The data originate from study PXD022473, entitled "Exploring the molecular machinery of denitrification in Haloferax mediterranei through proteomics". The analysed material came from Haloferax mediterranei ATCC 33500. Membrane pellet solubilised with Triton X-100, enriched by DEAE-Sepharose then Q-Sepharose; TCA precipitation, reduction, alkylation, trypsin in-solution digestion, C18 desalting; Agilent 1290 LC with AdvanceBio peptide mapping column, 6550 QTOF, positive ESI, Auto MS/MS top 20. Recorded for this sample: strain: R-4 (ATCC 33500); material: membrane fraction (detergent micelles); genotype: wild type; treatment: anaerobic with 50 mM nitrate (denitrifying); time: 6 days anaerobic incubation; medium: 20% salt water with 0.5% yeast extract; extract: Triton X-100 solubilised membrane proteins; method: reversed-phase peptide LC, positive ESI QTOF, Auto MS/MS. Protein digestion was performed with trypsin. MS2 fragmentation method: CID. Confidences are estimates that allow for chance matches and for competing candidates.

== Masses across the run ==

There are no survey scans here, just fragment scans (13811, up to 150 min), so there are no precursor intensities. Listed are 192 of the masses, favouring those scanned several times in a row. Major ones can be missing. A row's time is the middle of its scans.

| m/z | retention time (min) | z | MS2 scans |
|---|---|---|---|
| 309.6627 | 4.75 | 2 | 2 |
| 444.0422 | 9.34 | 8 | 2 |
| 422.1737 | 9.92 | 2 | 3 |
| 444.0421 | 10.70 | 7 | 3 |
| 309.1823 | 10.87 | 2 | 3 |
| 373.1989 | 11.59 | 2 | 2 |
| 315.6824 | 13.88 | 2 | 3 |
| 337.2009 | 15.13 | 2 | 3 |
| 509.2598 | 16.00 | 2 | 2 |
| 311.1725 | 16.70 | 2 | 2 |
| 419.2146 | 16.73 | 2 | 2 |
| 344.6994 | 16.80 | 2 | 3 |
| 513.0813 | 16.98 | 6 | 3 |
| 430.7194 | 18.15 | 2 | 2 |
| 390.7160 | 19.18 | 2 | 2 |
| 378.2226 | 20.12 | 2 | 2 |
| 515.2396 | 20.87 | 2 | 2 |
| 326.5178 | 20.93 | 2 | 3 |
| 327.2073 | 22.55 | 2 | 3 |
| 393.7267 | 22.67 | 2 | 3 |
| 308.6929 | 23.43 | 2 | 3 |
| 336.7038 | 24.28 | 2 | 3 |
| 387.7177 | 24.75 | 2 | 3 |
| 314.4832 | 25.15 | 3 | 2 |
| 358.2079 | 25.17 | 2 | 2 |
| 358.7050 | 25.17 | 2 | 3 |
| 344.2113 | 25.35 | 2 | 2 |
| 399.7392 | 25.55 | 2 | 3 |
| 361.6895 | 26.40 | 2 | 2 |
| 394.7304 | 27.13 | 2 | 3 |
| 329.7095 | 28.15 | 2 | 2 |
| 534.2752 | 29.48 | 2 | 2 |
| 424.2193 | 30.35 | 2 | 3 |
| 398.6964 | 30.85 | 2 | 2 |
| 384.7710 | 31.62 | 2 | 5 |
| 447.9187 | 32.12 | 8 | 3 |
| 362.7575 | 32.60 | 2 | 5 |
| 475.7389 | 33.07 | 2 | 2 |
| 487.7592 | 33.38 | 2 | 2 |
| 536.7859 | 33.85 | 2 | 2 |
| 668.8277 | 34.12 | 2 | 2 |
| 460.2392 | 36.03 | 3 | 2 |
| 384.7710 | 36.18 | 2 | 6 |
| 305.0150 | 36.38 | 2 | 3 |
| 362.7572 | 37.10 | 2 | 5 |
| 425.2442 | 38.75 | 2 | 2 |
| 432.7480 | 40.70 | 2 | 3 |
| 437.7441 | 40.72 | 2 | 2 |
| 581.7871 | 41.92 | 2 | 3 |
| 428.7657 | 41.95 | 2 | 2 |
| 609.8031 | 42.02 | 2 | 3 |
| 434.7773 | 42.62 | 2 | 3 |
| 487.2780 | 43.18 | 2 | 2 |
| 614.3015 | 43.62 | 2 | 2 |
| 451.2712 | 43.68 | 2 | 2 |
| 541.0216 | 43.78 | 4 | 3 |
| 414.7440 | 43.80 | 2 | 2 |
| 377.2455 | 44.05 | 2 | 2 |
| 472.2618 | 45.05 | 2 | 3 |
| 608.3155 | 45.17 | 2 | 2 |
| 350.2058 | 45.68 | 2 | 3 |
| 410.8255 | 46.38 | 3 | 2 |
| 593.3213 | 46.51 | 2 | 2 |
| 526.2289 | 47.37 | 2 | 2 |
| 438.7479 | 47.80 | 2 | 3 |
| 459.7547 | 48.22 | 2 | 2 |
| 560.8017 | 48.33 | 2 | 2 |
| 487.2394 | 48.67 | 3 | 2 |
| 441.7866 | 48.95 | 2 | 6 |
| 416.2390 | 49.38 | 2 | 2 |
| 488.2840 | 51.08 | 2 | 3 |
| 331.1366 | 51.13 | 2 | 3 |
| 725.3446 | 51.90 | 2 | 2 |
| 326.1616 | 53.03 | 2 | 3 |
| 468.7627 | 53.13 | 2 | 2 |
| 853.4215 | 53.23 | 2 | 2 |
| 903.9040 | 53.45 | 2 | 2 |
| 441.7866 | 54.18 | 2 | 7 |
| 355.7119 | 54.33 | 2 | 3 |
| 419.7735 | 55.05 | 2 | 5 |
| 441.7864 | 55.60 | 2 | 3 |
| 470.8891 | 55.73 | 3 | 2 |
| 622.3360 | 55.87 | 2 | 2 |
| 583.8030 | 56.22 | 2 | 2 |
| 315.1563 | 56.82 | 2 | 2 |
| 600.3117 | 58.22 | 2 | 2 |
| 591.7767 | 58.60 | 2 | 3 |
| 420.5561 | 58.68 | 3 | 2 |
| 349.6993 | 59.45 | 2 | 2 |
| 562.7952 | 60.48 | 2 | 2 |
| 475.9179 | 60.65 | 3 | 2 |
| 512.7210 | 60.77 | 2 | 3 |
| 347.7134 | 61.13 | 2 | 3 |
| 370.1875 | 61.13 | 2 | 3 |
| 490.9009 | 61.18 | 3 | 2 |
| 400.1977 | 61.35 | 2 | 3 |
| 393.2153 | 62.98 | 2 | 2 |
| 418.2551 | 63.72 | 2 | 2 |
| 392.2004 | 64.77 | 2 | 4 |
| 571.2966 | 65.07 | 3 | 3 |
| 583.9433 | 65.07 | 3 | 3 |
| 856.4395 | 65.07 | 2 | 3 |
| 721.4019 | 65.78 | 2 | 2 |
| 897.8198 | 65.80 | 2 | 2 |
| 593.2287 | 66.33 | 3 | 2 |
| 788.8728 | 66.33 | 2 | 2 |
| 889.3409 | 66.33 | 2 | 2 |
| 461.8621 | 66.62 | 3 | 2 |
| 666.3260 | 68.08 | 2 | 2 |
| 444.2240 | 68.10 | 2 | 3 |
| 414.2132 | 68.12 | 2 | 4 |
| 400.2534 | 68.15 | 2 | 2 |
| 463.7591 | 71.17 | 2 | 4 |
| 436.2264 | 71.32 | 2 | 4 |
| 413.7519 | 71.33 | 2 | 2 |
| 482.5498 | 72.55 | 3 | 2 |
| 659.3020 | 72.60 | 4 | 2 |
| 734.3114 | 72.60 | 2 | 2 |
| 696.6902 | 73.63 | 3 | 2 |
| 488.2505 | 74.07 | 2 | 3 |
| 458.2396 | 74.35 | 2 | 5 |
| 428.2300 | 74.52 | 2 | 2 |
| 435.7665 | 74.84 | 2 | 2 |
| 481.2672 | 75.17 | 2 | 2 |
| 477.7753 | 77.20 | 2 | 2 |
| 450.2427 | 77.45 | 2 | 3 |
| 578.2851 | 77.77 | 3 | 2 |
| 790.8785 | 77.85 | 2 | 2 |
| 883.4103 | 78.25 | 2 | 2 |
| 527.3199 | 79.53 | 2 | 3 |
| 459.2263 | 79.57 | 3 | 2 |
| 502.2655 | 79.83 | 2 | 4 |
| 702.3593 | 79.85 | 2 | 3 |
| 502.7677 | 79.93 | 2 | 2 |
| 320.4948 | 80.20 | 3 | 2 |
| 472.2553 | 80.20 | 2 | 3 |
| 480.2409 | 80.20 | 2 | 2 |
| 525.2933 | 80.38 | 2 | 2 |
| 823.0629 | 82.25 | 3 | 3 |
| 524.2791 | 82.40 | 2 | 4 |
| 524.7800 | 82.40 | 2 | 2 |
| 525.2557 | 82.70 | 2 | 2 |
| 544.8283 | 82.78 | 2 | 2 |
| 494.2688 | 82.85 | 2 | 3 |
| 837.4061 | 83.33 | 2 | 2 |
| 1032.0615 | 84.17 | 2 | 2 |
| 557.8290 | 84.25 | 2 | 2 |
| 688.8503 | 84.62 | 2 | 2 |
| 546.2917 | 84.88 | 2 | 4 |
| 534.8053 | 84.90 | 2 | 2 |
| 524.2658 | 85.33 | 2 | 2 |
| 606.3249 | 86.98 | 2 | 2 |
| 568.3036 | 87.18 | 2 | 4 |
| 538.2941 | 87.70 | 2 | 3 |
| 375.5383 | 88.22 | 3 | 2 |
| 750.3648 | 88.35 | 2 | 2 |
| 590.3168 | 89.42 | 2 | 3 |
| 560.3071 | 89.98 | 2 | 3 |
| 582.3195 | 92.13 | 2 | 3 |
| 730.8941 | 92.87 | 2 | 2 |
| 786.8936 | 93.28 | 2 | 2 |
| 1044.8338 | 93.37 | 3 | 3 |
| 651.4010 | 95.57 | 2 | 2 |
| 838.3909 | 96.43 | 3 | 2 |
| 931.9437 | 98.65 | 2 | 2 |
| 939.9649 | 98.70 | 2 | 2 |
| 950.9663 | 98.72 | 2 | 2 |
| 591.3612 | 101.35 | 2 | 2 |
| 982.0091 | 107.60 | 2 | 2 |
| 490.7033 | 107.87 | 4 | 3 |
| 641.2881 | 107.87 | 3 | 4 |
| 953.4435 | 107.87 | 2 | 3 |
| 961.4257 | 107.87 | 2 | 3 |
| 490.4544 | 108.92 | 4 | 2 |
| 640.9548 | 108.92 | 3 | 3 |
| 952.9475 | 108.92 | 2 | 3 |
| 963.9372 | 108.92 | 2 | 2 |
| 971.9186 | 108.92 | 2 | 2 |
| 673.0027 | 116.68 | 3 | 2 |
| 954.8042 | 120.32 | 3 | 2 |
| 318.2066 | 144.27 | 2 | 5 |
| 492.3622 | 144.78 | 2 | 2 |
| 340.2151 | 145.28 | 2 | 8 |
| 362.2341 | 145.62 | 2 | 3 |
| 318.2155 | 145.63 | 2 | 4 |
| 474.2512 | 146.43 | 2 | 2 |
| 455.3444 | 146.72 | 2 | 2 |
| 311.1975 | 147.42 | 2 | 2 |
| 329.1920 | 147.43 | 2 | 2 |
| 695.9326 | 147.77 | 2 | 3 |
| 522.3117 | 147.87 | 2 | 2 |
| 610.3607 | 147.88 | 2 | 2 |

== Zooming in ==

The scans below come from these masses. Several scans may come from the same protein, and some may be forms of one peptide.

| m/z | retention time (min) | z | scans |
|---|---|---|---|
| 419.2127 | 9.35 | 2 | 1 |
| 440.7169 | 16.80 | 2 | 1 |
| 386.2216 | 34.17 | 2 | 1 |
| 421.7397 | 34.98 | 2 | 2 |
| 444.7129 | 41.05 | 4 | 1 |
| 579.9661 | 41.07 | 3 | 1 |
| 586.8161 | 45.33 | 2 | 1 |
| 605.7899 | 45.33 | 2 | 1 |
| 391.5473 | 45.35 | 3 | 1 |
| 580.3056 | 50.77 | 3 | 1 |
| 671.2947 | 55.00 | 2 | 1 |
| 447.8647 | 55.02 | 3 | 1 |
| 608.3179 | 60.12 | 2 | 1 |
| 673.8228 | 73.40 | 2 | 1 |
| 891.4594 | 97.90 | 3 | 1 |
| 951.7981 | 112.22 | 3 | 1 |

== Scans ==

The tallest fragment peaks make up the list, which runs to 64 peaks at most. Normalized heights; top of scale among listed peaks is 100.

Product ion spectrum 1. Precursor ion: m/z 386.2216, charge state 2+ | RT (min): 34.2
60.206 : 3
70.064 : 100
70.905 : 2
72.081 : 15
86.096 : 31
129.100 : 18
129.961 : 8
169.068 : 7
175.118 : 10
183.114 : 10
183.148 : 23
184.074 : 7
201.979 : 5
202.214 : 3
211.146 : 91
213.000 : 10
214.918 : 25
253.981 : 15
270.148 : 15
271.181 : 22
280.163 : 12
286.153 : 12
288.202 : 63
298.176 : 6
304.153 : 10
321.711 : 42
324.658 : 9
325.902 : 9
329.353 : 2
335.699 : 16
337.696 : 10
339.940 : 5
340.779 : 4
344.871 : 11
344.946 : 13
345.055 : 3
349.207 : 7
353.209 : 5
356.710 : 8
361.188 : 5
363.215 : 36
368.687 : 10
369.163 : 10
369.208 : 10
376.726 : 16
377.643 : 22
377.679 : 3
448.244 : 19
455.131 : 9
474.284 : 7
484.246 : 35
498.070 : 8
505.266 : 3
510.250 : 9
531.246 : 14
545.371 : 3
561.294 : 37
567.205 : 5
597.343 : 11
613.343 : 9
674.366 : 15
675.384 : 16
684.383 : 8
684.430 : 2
Ions assigned: 175.118 y1, 288.202 y2, 561.294 y5, 337.696 y6^2+, 211.146 b2, 298.176 b3, 369.208 b4, 484.246 b5, 271.181 y2-NH3, 280.163 b3-H2O, 183.148 a2, 70.064 immonium P, 86.096 immonium L/I
ID: PLSADLR
Conf.: 0.95
From: Large ribosomal subunit protein uL24 (rpl24P, I3R7P8)

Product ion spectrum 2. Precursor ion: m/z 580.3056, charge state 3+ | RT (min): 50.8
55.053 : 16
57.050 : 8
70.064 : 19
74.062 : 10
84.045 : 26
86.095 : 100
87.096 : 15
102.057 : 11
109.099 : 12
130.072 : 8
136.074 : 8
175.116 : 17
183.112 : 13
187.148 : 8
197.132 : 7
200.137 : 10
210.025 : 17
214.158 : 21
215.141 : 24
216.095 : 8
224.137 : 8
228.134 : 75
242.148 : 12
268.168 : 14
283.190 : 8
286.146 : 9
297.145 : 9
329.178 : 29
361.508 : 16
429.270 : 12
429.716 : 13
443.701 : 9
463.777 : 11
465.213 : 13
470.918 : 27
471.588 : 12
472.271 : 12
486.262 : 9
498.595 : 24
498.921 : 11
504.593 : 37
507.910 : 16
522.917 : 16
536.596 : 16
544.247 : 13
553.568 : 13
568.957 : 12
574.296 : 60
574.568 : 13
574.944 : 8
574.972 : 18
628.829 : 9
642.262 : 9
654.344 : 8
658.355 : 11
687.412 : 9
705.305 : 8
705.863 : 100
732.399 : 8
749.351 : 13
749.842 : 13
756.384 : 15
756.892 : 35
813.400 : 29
Ions assigned: 175.116 y1, 429.716 y7^2+, 486.262 y8^2+, 628.829 y11^2+, 705.863 y13^2+, 756.384 y14^2+, 504.593 y14^3+, 813.400 y15^2+, 228.134 b2, 329.178 b3, 200.137 a2, 574.296 prec-H2O^3+, 216.095 int NT, 70.064 immonium P, 84.045 immonium E-H2O, 86.095 immonium L/I
ID: LNTPGGEVLPSDDIRR
Conf.: 0.90
From: Signal peptide peptidase SppA (sppA, I3R2W6)

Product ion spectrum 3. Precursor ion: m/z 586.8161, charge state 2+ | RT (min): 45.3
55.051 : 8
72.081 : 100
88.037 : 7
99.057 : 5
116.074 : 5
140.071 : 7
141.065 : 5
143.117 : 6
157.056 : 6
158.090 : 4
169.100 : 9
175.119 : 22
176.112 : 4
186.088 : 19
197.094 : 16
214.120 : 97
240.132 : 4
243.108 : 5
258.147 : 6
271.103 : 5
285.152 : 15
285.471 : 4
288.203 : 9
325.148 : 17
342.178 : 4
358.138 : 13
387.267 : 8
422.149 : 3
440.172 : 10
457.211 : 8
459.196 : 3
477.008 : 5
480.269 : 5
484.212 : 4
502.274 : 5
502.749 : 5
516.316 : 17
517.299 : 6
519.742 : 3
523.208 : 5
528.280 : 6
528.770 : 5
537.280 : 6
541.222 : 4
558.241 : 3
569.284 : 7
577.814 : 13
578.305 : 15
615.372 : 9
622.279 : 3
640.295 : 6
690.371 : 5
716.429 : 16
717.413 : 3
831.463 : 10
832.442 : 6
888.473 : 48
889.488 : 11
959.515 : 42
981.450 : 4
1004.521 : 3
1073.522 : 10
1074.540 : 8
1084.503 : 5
Ions assigned: 175.119 y1, 288.203 y2, 387.267 y3, 516.316 y4, 615.372 y5, 716.429 y6, 831.463 y7, 888.473 y8, 959.515 y9, 480.269 y9^2+, 537.280 y10^2+, 214.120 b2, 285.152 b3, 342.178 b4, 457.211 b5, 558.241 b6, 158.090 y1-NH3, 528.280 y10-H2O^2+, 528.770 y10-NH3^2+, 197.094 b2-NH3, 325.148 b4-NH3, 440.172 b5-NH3, 541.222 b6-NH3, 640.295 b7-NH3, 577.814 prec-H2O^2+, 578.305 prec-NH3^2+, 186.088 int NA, 243.108 int NAG, 358.138 int NAGD, 72.081 immonium V
ID: VNAGDTVEVLR
Conf.: 0.99
From: Large ribosomal subunit protein uL24 (rpl24P, I3R7P8)

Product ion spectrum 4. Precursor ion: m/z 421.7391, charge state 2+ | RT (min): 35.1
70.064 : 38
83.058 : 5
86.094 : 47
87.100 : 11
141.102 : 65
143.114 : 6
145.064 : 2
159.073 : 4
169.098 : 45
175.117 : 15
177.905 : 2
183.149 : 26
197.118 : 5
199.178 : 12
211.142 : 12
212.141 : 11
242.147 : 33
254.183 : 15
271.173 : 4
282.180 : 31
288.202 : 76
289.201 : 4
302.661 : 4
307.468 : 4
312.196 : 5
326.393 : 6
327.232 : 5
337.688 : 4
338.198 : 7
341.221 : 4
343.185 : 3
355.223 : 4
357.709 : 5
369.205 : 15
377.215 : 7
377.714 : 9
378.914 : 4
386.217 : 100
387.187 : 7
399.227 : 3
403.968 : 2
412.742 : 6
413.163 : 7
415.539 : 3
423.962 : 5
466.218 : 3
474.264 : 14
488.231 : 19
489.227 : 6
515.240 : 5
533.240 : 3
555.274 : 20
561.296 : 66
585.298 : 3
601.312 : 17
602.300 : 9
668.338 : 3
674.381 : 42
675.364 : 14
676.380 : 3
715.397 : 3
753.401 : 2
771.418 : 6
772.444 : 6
Relative to scan 1, the neutral mass is about 71.03 Da heavier. Shared peaks include scan 1's y1, y2, y5 and y6^2+. Shifted by that mass: scan 1's b2 to 282.180 (b3 here), b3 to 369.205 (b4 here), b5 to 555.274 (b6 here).
Ions assigned: 175.117 y1, 288.202 y2, 474.264 y4, 561.296 y5, 674.381 y6, 337.688 y6^2+, 386.217 y7^2+, 169.098 b2, 282.180 b3, 369.205 b4, 555.274 b6, 271.173 y2-NH3, 377.215 y7-H2O^2+, 141.102 a2, 254.183 a3, 183.149 int PL-CO, 211.142 int PL, 387.187 int LSAD, 70.064 immonium P, 86.094 immonium L/I
ID: APLSADLR
Conf.: 0.99
From: Large ribosomal subunit protein uL24 (rpl24P, I3R7P8)

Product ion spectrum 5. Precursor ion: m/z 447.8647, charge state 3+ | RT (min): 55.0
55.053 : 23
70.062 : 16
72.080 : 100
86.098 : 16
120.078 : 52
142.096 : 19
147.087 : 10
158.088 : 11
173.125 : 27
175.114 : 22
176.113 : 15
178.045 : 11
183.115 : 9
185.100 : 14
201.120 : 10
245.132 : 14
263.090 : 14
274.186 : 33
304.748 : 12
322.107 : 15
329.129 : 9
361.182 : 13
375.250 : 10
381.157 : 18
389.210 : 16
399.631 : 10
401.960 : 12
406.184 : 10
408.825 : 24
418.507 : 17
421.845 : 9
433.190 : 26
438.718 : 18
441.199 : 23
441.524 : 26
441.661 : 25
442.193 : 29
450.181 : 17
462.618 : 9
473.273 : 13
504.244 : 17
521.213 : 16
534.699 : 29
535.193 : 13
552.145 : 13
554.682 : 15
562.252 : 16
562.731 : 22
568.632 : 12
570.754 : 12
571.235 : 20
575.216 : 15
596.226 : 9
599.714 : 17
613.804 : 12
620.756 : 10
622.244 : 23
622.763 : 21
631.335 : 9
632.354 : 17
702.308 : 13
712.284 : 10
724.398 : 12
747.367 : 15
Ions assigned: 274.186 y2, 389.210 y3, 504.244 y4, 450.181 y7^2+, 571.235 y9^2+, 381.157 y9^3+, 201.120 b2, 596.226 b5, 441.661 y7-NH3^2+, 562.731 y9-NH3^2+, 183.115 b2-H2O, 442.193 prec-NH3^3+, 72.080 immonium V, 86.098 immonium L/I
ID: VTELDLEDDVR and a calcium ion in place of two protons (+37.947 Da), position not fixed by the fragments
Conf.: 0.90
From: Large ribosomal subunit protein uL24 (rpl24P, I3R7P8)

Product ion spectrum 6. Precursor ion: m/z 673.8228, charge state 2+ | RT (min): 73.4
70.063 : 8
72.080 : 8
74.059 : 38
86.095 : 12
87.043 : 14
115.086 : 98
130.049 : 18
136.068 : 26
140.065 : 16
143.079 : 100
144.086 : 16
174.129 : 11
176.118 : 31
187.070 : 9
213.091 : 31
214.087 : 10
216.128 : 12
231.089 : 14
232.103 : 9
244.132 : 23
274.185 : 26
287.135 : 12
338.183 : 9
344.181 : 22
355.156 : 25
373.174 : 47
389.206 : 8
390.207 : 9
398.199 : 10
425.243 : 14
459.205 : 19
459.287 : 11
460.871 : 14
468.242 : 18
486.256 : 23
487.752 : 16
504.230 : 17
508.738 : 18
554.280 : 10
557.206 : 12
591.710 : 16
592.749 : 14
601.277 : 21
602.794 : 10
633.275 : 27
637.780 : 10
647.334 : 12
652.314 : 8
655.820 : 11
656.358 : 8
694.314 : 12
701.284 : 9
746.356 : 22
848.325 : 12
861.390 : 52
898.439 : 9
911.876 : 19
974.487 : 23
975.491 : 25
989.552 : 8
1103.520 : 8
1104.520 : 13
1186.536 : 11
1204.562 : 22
Ions assigned: 274.185 y2, 633.275 y5, 746.356 y6, 861.390 y7, 974.487 y8, 487.752 y8^2+, 1103.520 y9, 1204.562 y10, 602.794 y10^2+, 143.079 b1, 244.132 b2, 373.174 b3, 486.256 b4, 601.277 b5, 1186.536 y10-H2O, 355.156 b3-H2O, 468.242 b4-H2O, 115.086 a1, 344.181 int TEL, 459.205 int TELD, 72.080 immonium V, 74.059 immonium T, 86.095 immonium L/I, 975.491 y8 13C
ID: (carb)-VTELDLEDDVR
Conf.: 0.90
From: Large ribosomal subunit protein uL24 (rpl24P, I3R7P8)

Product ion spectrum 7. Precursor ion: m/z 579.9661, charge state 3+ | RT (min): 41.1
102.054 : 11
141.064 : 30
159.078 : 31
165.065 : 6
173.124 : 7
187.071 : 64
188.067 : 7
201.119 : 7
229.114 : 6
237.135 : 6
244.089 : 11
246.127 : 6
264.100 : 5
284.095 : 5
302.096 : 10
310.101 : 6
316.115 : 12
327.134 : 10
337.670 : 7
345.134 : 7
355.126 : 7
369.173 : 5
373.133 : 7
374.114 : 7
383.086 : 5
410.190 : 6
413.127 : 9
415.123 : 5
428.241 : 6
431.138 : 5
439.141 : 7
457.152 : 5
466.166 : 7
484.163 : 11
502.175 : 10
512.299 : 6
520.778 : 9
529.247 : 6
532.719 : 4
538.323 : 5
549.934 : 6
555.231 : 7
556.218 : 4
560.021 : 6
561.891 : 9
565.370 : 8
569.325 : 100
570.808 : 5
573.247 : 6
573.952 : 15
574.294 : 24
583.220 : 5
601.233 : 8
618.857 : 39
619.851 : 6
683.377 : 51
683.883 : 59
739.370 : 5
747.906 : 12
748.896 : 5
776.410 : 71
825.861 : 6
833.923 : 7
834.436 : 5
Ions assigned: 569.325 y10^2+, 618.857 y11^2+, 683.377 y12^2+, 747.906 y13^2+, 776.410 y14^2+, 833.923 y15^2+, 187.071 b2, 244.089 b3, 373.133 b4, 502.175 b5, 355.126 b4-H2O, 484.163 b5-H2O, 159.078 a2, 574.294 prec-NH3^3+, 302.096 int DGE, 431.138 int DGEE, 102.054 immonium E, 683.883 y12^2+ 13C
ID: ADGEEVPRPLQASNVR
Conf.: 0.90
From: Large ribosomal subunit protein uL24 (rpl24P, I3R7P8)

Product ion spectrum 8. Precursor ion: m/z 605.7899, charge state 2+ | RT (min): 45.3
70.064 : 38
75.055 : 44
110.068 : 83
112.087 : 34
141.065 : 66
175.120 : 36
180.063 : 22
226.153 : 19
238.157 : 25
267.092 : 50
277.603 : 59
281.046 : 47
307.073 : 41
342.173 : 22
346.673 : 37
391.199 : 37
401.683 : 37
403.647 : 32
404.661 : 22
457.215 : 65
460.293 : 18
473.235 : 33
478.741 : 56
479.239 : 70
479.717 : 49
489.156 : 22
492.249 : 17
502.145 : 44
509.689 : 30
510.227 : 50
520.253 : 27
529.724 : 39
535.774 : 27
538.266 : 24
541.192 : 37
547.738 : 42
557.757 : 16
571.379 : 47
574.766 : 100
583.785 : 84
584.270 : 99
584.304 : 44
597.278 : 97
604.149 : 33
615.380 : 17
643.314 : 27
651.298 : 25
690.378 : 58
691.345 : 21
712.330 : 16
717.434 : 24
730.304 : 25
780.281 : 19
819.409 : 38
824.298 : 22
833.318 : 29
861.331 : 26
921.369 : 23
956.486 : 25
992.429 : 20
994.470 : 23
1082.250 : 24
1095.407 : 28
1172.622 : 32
Ions assigned: 175.120 y1, 615.380 y5, 342.173 b4, 824.298 b8, 547.738 y10-NH3^2+, 597.278 prec-NH3^2+, 112.087 immonium R-NH3
ID: VNAGDTVEVLR with a calcium ion in place of two protons (+37.947 Da); the site is not settled
Conf.: 0.30
Other contenders: other, 0.70
From: Large ribosomal subunit protein uL24 (rpl24P, I3R7P8), if the peptide is right

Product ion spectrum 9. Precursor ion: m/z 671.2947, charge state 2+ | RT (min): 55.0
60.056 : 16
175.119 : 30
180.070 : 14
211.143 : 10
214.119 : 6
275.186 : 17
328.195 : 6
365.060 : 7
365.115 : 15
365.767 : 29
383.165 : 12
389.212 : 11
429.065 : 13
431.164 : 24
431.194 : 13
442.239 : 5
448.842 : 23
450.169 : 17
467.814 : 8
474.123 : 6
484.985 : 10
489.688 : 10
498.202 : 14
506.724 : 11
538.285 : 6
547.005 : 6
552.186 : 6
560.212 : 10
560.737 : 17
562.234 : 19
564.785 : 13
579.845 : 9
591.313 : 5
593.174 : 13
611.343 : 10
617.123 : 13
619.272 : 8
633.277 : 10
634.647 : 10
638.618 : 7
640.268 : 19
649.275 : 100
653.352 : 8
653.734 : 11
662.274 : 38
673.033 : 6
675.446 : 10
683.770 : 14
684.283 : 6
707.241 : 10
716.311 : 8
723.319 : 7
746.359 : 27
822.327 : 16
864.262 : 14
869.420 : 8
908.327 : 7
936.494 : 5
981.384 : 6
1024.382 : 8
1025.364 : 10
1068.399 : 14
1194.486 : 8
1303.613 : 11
Ions assigned: 175.119 y1, 389.212 y3, 633.277 y5, 746.359 y6, 431.194 y7^2+, 1068.399 b9, 562.234 y9-H2O^2+, 662.274 prec-H2O^2+
ID: VTELDLEDDVR with a calcium ion in place of two protons (+37.947 Da); the site is not settled
Conf.: 0.40
Other contenders: other, 0.60
From: Large ribosomal subunit protein uL24 (rpl24P, I3R7P8), if the peptide is right

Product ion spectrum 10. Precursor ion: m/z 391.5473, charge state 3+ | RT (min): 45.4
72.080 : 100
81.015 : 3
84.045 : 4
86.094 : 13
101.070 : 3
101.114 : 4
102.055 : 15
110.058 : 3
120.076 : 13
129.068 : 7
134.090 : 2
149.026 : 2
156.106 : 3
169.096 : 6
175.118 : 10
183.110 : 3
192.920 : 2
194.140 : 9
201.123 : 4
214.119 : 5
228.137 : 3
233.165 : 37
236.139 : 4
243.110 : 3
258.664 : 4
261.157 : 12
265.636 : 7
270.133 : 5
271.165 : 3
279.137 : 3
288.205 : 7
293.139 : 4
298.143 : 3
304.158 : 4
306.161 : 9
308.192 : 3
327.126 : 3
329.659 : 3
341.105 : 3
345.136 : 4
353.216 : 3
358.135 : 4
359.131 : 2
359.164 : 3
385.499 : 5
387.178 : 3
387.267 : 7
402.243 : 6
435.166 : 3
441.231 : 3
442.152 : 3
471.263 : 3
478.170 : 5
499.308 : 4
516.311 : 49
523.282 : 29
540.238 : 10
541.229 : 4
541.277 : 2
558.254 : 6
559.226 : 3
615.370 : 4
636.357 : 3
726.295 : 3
Same neutral mass as scan 3, in a different charge state and at about the same time. Recurring here: that scan's b2, b6, y1, y2, y3 and y4.
Ions assigned: 175.118 y1, 288.205 y2, 387.267 y3, 194.140 y3^2+, 516.311 y4, 258.664 y4^2+, 308.192 y5^2+, 214.119 b2, 558.254 b6, 471.263 y9-H2O^2+, 540.238 b6-H2O, 541.229 b6-NH3, 101.070 int AG-CO, 129.068 int AG, 201.123 int TV, 243.110 int NAG, 358.135 int NAGD, 72.080 immonium V, 84.045 immonium E-H2O, 86.094 immonium L/I, 102.055 immonium E
ID: VNAGDTVEVLR
Conf.: 0.95
From: Large ribosomal subunit protein uL24 (rpl24P, I3R7P8)

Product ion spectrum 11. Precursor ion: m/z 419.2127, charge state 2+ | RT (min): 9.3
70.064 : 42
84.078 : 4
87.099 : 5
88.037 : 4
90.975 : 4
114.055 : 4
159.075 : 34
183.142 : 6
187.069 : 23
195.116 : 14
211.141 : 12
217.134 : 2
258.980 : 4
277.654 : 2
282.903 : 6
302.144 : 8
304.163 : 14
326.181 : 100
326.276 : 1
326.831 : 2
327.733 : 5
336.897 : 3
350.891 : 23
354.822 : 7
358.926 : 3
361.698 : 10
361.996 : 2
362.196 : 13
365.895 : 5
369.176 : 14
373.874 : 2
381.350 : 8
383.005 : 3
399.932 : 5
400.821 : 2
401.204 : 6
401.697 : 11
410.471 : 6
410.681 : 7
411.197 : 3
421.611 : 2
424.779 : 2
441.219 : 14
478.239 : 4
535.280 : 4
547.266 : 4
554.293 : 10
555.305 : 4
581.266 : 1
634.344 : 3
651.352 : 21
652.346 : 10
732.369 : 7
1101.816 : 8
Ions assigned: 304.163 y2, 441.219 y3, 554.293 y4, 277.654 y4^2+, 651.352 y5, 326.181 y5^2+, 361.698 y6^2+, 187.069 b2, 159.075 a2, 211.141 int PL, 70.064 immonium P
ID: DAPLHER
Conf.: 0.95
From: Large ribosomal subunit protein uL24 (rpl24P, I3R7P8)

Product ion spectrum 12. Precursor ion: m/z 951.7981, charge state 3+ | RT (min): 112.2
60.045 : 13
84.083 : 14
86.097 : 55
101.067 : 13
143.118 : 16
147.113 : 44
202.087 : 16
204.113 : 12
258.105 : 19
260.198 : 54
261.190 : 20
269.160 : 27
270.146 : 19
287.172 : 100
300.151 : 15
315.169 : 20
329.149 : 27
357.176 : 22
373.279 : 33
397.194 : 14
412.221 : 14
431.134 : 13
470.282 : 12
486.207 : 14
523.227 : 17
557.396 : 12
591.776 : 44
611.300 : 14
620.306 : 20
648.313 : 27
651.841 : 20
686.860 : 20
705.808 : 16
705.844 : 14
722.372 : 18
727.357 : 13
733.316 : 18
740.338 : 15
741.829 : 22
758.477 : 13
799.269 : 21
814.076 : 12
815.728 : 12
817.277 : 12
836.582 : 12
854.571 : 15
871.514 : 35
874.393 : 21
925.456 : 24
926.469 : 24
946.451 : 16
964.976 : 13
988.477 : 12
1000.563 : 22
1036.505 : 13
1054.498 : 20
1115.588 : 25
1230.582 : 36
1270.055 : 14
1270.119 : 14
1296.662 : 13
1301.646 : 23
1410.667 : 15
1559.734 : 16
Ions assigned: 147.113 y1, 260.198 y2, 373.279 y3, 557.396 y5, 871.514 y8, 1000.563 y9, 1115.588 y10, 1301.646 y12, 686.860 y13^2+, 722.372 y14^2+, 964.976 y18^2+, 1270.119 y24^2+, 315.169 b4, 412.221 b5, 925.456 b10, 1054.498 b11, 1410.667 b14, 1036.505 b11-H2O, 287.172 a4, 258.105 int DAA, 357.176 int VEQ, 611.300 int PADDIV, 60.045 immonium S, 86.097 immonium L/I
ID: GSGLPADDIVEQIDAAADDENAEALLLK
Conf.: 0.99
From: Signal peptide peptidase SppA (sppA, I3R2W6)

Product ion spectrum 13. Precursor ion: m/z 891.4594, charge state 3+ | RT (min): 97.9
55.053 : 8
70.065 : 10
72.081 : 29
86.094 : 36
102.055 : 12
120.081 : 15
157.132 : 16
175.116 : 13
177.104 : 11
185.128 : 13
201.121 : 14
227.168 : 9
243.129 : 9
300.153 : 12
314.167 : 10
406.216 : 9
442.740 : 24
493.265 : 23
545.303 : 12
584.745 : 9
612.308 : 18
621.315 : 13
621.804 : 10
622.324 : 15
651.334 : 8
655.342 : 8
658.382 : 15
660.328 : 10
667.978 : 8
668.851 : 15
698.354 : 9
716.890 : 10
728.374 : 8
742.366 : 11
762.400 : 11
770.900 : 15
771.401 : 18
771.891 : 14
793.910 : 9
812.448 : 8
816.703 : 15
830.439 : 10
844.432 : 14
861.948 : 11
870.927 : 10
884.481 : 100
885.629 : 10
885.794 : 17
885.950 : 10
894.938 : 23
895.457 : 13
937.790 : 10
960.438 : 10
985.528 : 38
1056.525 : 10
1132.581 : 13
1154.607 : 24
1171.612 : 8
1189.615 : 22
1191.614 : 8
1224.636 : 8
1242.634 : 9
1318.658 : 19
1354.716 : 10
Ions assigned: 175.116 y1, 545.303 y5, 658.382 y6, 884.481 y8, 442.740 y8^2+, 985.528 y9, 493.265 y9^2+, 1132.581 y10, 1189.615 y11, 1318.658 y12, 185.128 b2, 314.167 b3, 1154.607 b10, 621.315 b11^2+, 1354.716 b12, 770.900 b14^2+, 844.432 b15^2+, 894.938 b16^2+, 1171.612 y11-H2O, 651.334 y12-NH3^2+, 612.308 b11-H2O^2+, 668.851 b12-H2O^2+, 885.950 b16-H2O^2+, 157.132 a2, 885.794 prec-NH3^3+, 201.121 int SI, 300.153 int IEG, 70.065 immonium P, 72.081 immonium V, 86.094 immonium L/I, 102.055 immonium E, 120.081 immonium F, 771.401 b14^2+ 13C
ID: LAELLDRDEVSIEGFTPELGLAER
Conf.: 0.99
From: Signal peptide peptidase SppA (sppA, I3R2W6)

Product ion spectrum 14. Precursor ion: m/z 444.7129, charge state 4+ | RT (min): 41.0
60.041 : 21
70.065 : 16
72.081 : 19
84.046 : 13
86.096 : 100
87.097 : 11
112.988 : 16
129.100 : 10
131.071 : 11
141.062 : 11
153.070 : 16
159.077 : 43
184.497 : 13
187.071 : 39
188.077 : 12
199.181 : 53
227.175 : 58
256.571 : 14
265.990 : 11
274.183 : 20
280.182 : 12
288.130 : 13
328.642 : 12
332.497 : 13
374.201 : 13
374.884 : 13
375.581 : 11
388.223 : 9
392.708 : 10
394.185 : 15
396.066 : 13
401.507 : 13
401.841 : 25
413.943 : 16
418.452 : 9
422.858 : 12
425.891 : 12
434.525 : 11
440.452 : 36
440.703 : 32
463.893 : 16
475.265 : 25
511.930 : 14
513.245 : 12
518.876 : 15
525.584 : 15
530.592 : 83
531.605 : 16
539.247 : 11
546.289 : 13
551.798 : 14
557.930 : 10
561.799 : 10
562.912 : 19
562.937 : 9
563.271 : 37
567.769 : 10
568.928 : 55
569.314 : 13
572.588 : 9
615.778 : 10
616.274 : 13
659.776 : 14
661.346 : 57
Ions assigned: none
ID: no peptide assigned

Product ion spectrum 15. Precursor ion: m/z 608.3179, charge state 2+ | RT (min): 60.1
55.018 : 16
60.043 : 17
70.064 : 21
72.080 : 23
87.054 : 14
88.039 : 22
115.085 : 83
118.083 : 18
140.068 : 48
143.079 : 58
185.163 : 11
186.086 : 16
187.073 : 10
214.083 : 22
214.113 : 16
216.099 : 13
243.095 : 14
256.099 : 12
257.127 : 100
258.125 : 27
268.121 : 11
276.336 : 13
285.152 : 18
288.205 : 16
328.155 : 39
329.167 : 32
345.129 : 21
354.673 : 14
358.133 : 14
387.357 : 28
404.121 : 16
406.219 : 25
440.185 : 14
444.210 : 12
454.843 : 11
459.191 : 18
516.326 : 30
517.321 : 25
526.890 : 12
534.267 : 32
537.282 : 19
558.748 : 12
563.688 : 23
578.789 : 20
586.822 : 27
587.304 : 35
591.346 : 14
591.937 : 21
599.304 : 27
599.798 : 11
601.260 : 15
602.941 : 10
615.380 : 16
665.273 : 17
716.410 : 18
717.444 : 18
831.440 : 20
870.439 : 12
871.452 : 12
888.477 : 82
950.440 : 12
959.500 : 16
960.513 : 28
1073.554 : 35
Compared with scan 10, the neutral mass is about 43.00 Da heavier. The peaks in common include that scan's y2. Shifted by that mass: scan 10's b2 to 257.127, b6 to 601.260.
Ions assigned: 288.205 y2, 615.380 y5, 831.440 y7, 888.477 y8, 959.500 y9, 1073.554 y10, 537.282 y10^2+, 143.079 b1, 257.127 b2, 328.155 b3, 601.260 b6, 871.452 y8-NH3, 115.085 a1, 599.304 prec-H2O^2+, 599.798 prec-NH3^2+, 358.133 int NAGD, 72.080 immonium V, 87.054 immonium N, 88.039 immonium D
ID: (carb)-VNAGDTVEVLR
Conf.: 0.90
From: Large ribosomal subunit protein uL24 (rpl24P, I3R7P8)

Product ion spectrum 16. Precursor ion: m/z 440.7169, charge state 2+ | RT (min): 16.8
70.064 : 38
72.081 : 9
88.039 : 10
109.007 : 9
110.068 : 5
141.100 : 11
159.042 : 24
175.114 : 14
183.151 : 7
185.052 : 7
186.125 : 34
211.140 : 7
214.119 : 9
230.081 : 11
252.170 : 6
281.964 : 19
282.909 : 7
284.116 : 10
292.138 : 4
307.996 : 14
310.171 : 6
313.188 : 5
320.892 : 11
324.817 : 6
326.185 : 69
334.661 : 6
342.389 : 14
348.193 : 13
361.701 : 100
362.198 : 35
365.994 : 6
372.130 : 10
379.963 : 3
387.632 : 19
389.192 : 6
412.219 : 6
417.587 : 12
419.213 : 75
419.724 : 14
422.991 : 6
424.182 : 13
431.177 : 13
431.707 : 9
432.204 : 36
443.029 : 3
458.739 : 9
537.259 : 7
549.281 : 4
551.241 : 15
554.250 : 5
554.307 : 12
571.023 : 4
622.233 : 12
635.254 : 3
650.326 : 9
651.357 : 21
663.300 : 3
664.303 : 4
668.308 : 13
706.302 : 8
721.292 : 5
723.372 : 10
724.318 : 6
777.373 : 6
Compared with scan 11, this peptide measures about 43.01 Da heavier. The peaks in common include that scan's y4, y5, y5^2+ and y6^2+. Shifted by that mass: scan 11's b2 to 230.081.
Ions assigned: 554.307 y4, 651.357 y5, 326.185 y5^2+, 361.701 y6^2+, 159.042 b1, 230.081 b2, 706.302 b6, 431.707 prec-H2O^2+, 432.204 prec-NH3^2+, 70.064 immonium P, 88.039 immonium D
ID: (carb)-DAPLHER
Conf.: 0.75
Other contenders: other, 0.25
From: Large ribosomal subunit protein uL24 (rpl24P, I3R7P8), if the peptide is right

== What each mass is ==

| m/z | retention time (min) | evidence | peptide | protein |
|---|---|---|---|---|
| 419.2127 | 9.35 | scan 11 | DAPLHER | rpl24P |
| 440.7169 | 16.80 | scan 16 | (carb)-DAPLHER (uncertain) | rpl24P, if the peptide is right |
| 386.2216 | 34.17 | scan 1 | PLSADLR | rpl24P |
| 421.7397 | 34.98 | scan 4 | APLSADLR | rpl24P |
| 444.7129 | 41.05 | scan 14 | unknown | - |
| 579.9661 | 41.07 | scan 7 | ADGEEVPRPLQASNVR | rpl24P |
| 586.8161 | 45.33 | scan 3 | VNAGDTVEVLR | rpl24P |
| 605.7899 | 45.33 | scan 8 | VNAGDTVEVLR and a calcium ion in place of two protons (+37.947 Da), position not fixed by the fragments (only a guess) | rpl24P, if the peptide is right |
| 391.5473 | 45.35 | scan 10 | VNAGDTVEVLR | rpl24P |
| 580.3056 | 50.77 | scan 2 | LNTPGGEVLPSDDIRR | sppA |
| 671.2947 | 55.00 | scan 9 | VTELDLEDDVR with a calcium ion in place of two protons (+37.947 Da); the site is not settled (only a guess) | rpl24P, if the peptide is right |
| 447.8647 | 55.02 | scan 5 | VTELDLEDDVR with a calcium ion in place of two protons (+37.947 Da) (unlocalised) | rpl24P |
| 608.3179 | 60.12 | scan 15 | (carb)-VNAGDTVEVLR | rpl24P |
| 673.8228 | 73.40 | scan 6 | (carb)-VTELDLEDDVR | rpl24P |
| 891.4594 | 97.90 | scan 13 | LAELLDRDEVSIEGFTPELGLAER | sppA |
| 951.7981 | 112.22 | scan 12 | GSGLPADDIVEQIDAAADDENAEALLLK | sppA |

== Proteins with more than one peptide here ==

- Scans 1, 3, 4, 5, 6, 7, 10, 11 and 15: 6 peptides of Large ribosomal subunit protein uL24 (rpl24P, I3R7P8). These scans cover residues 14-20, 26-33, 43-53 and 83-109 of its 118 residues. Scans 8, 9 and 16 may belong here too.
- Scans 2, 12 and 13: 3 peptides of Signal peptide peptidase SppA (sppA, I3R2W6). These scans cover residues 91-134 and 280-303 of its 333 residues.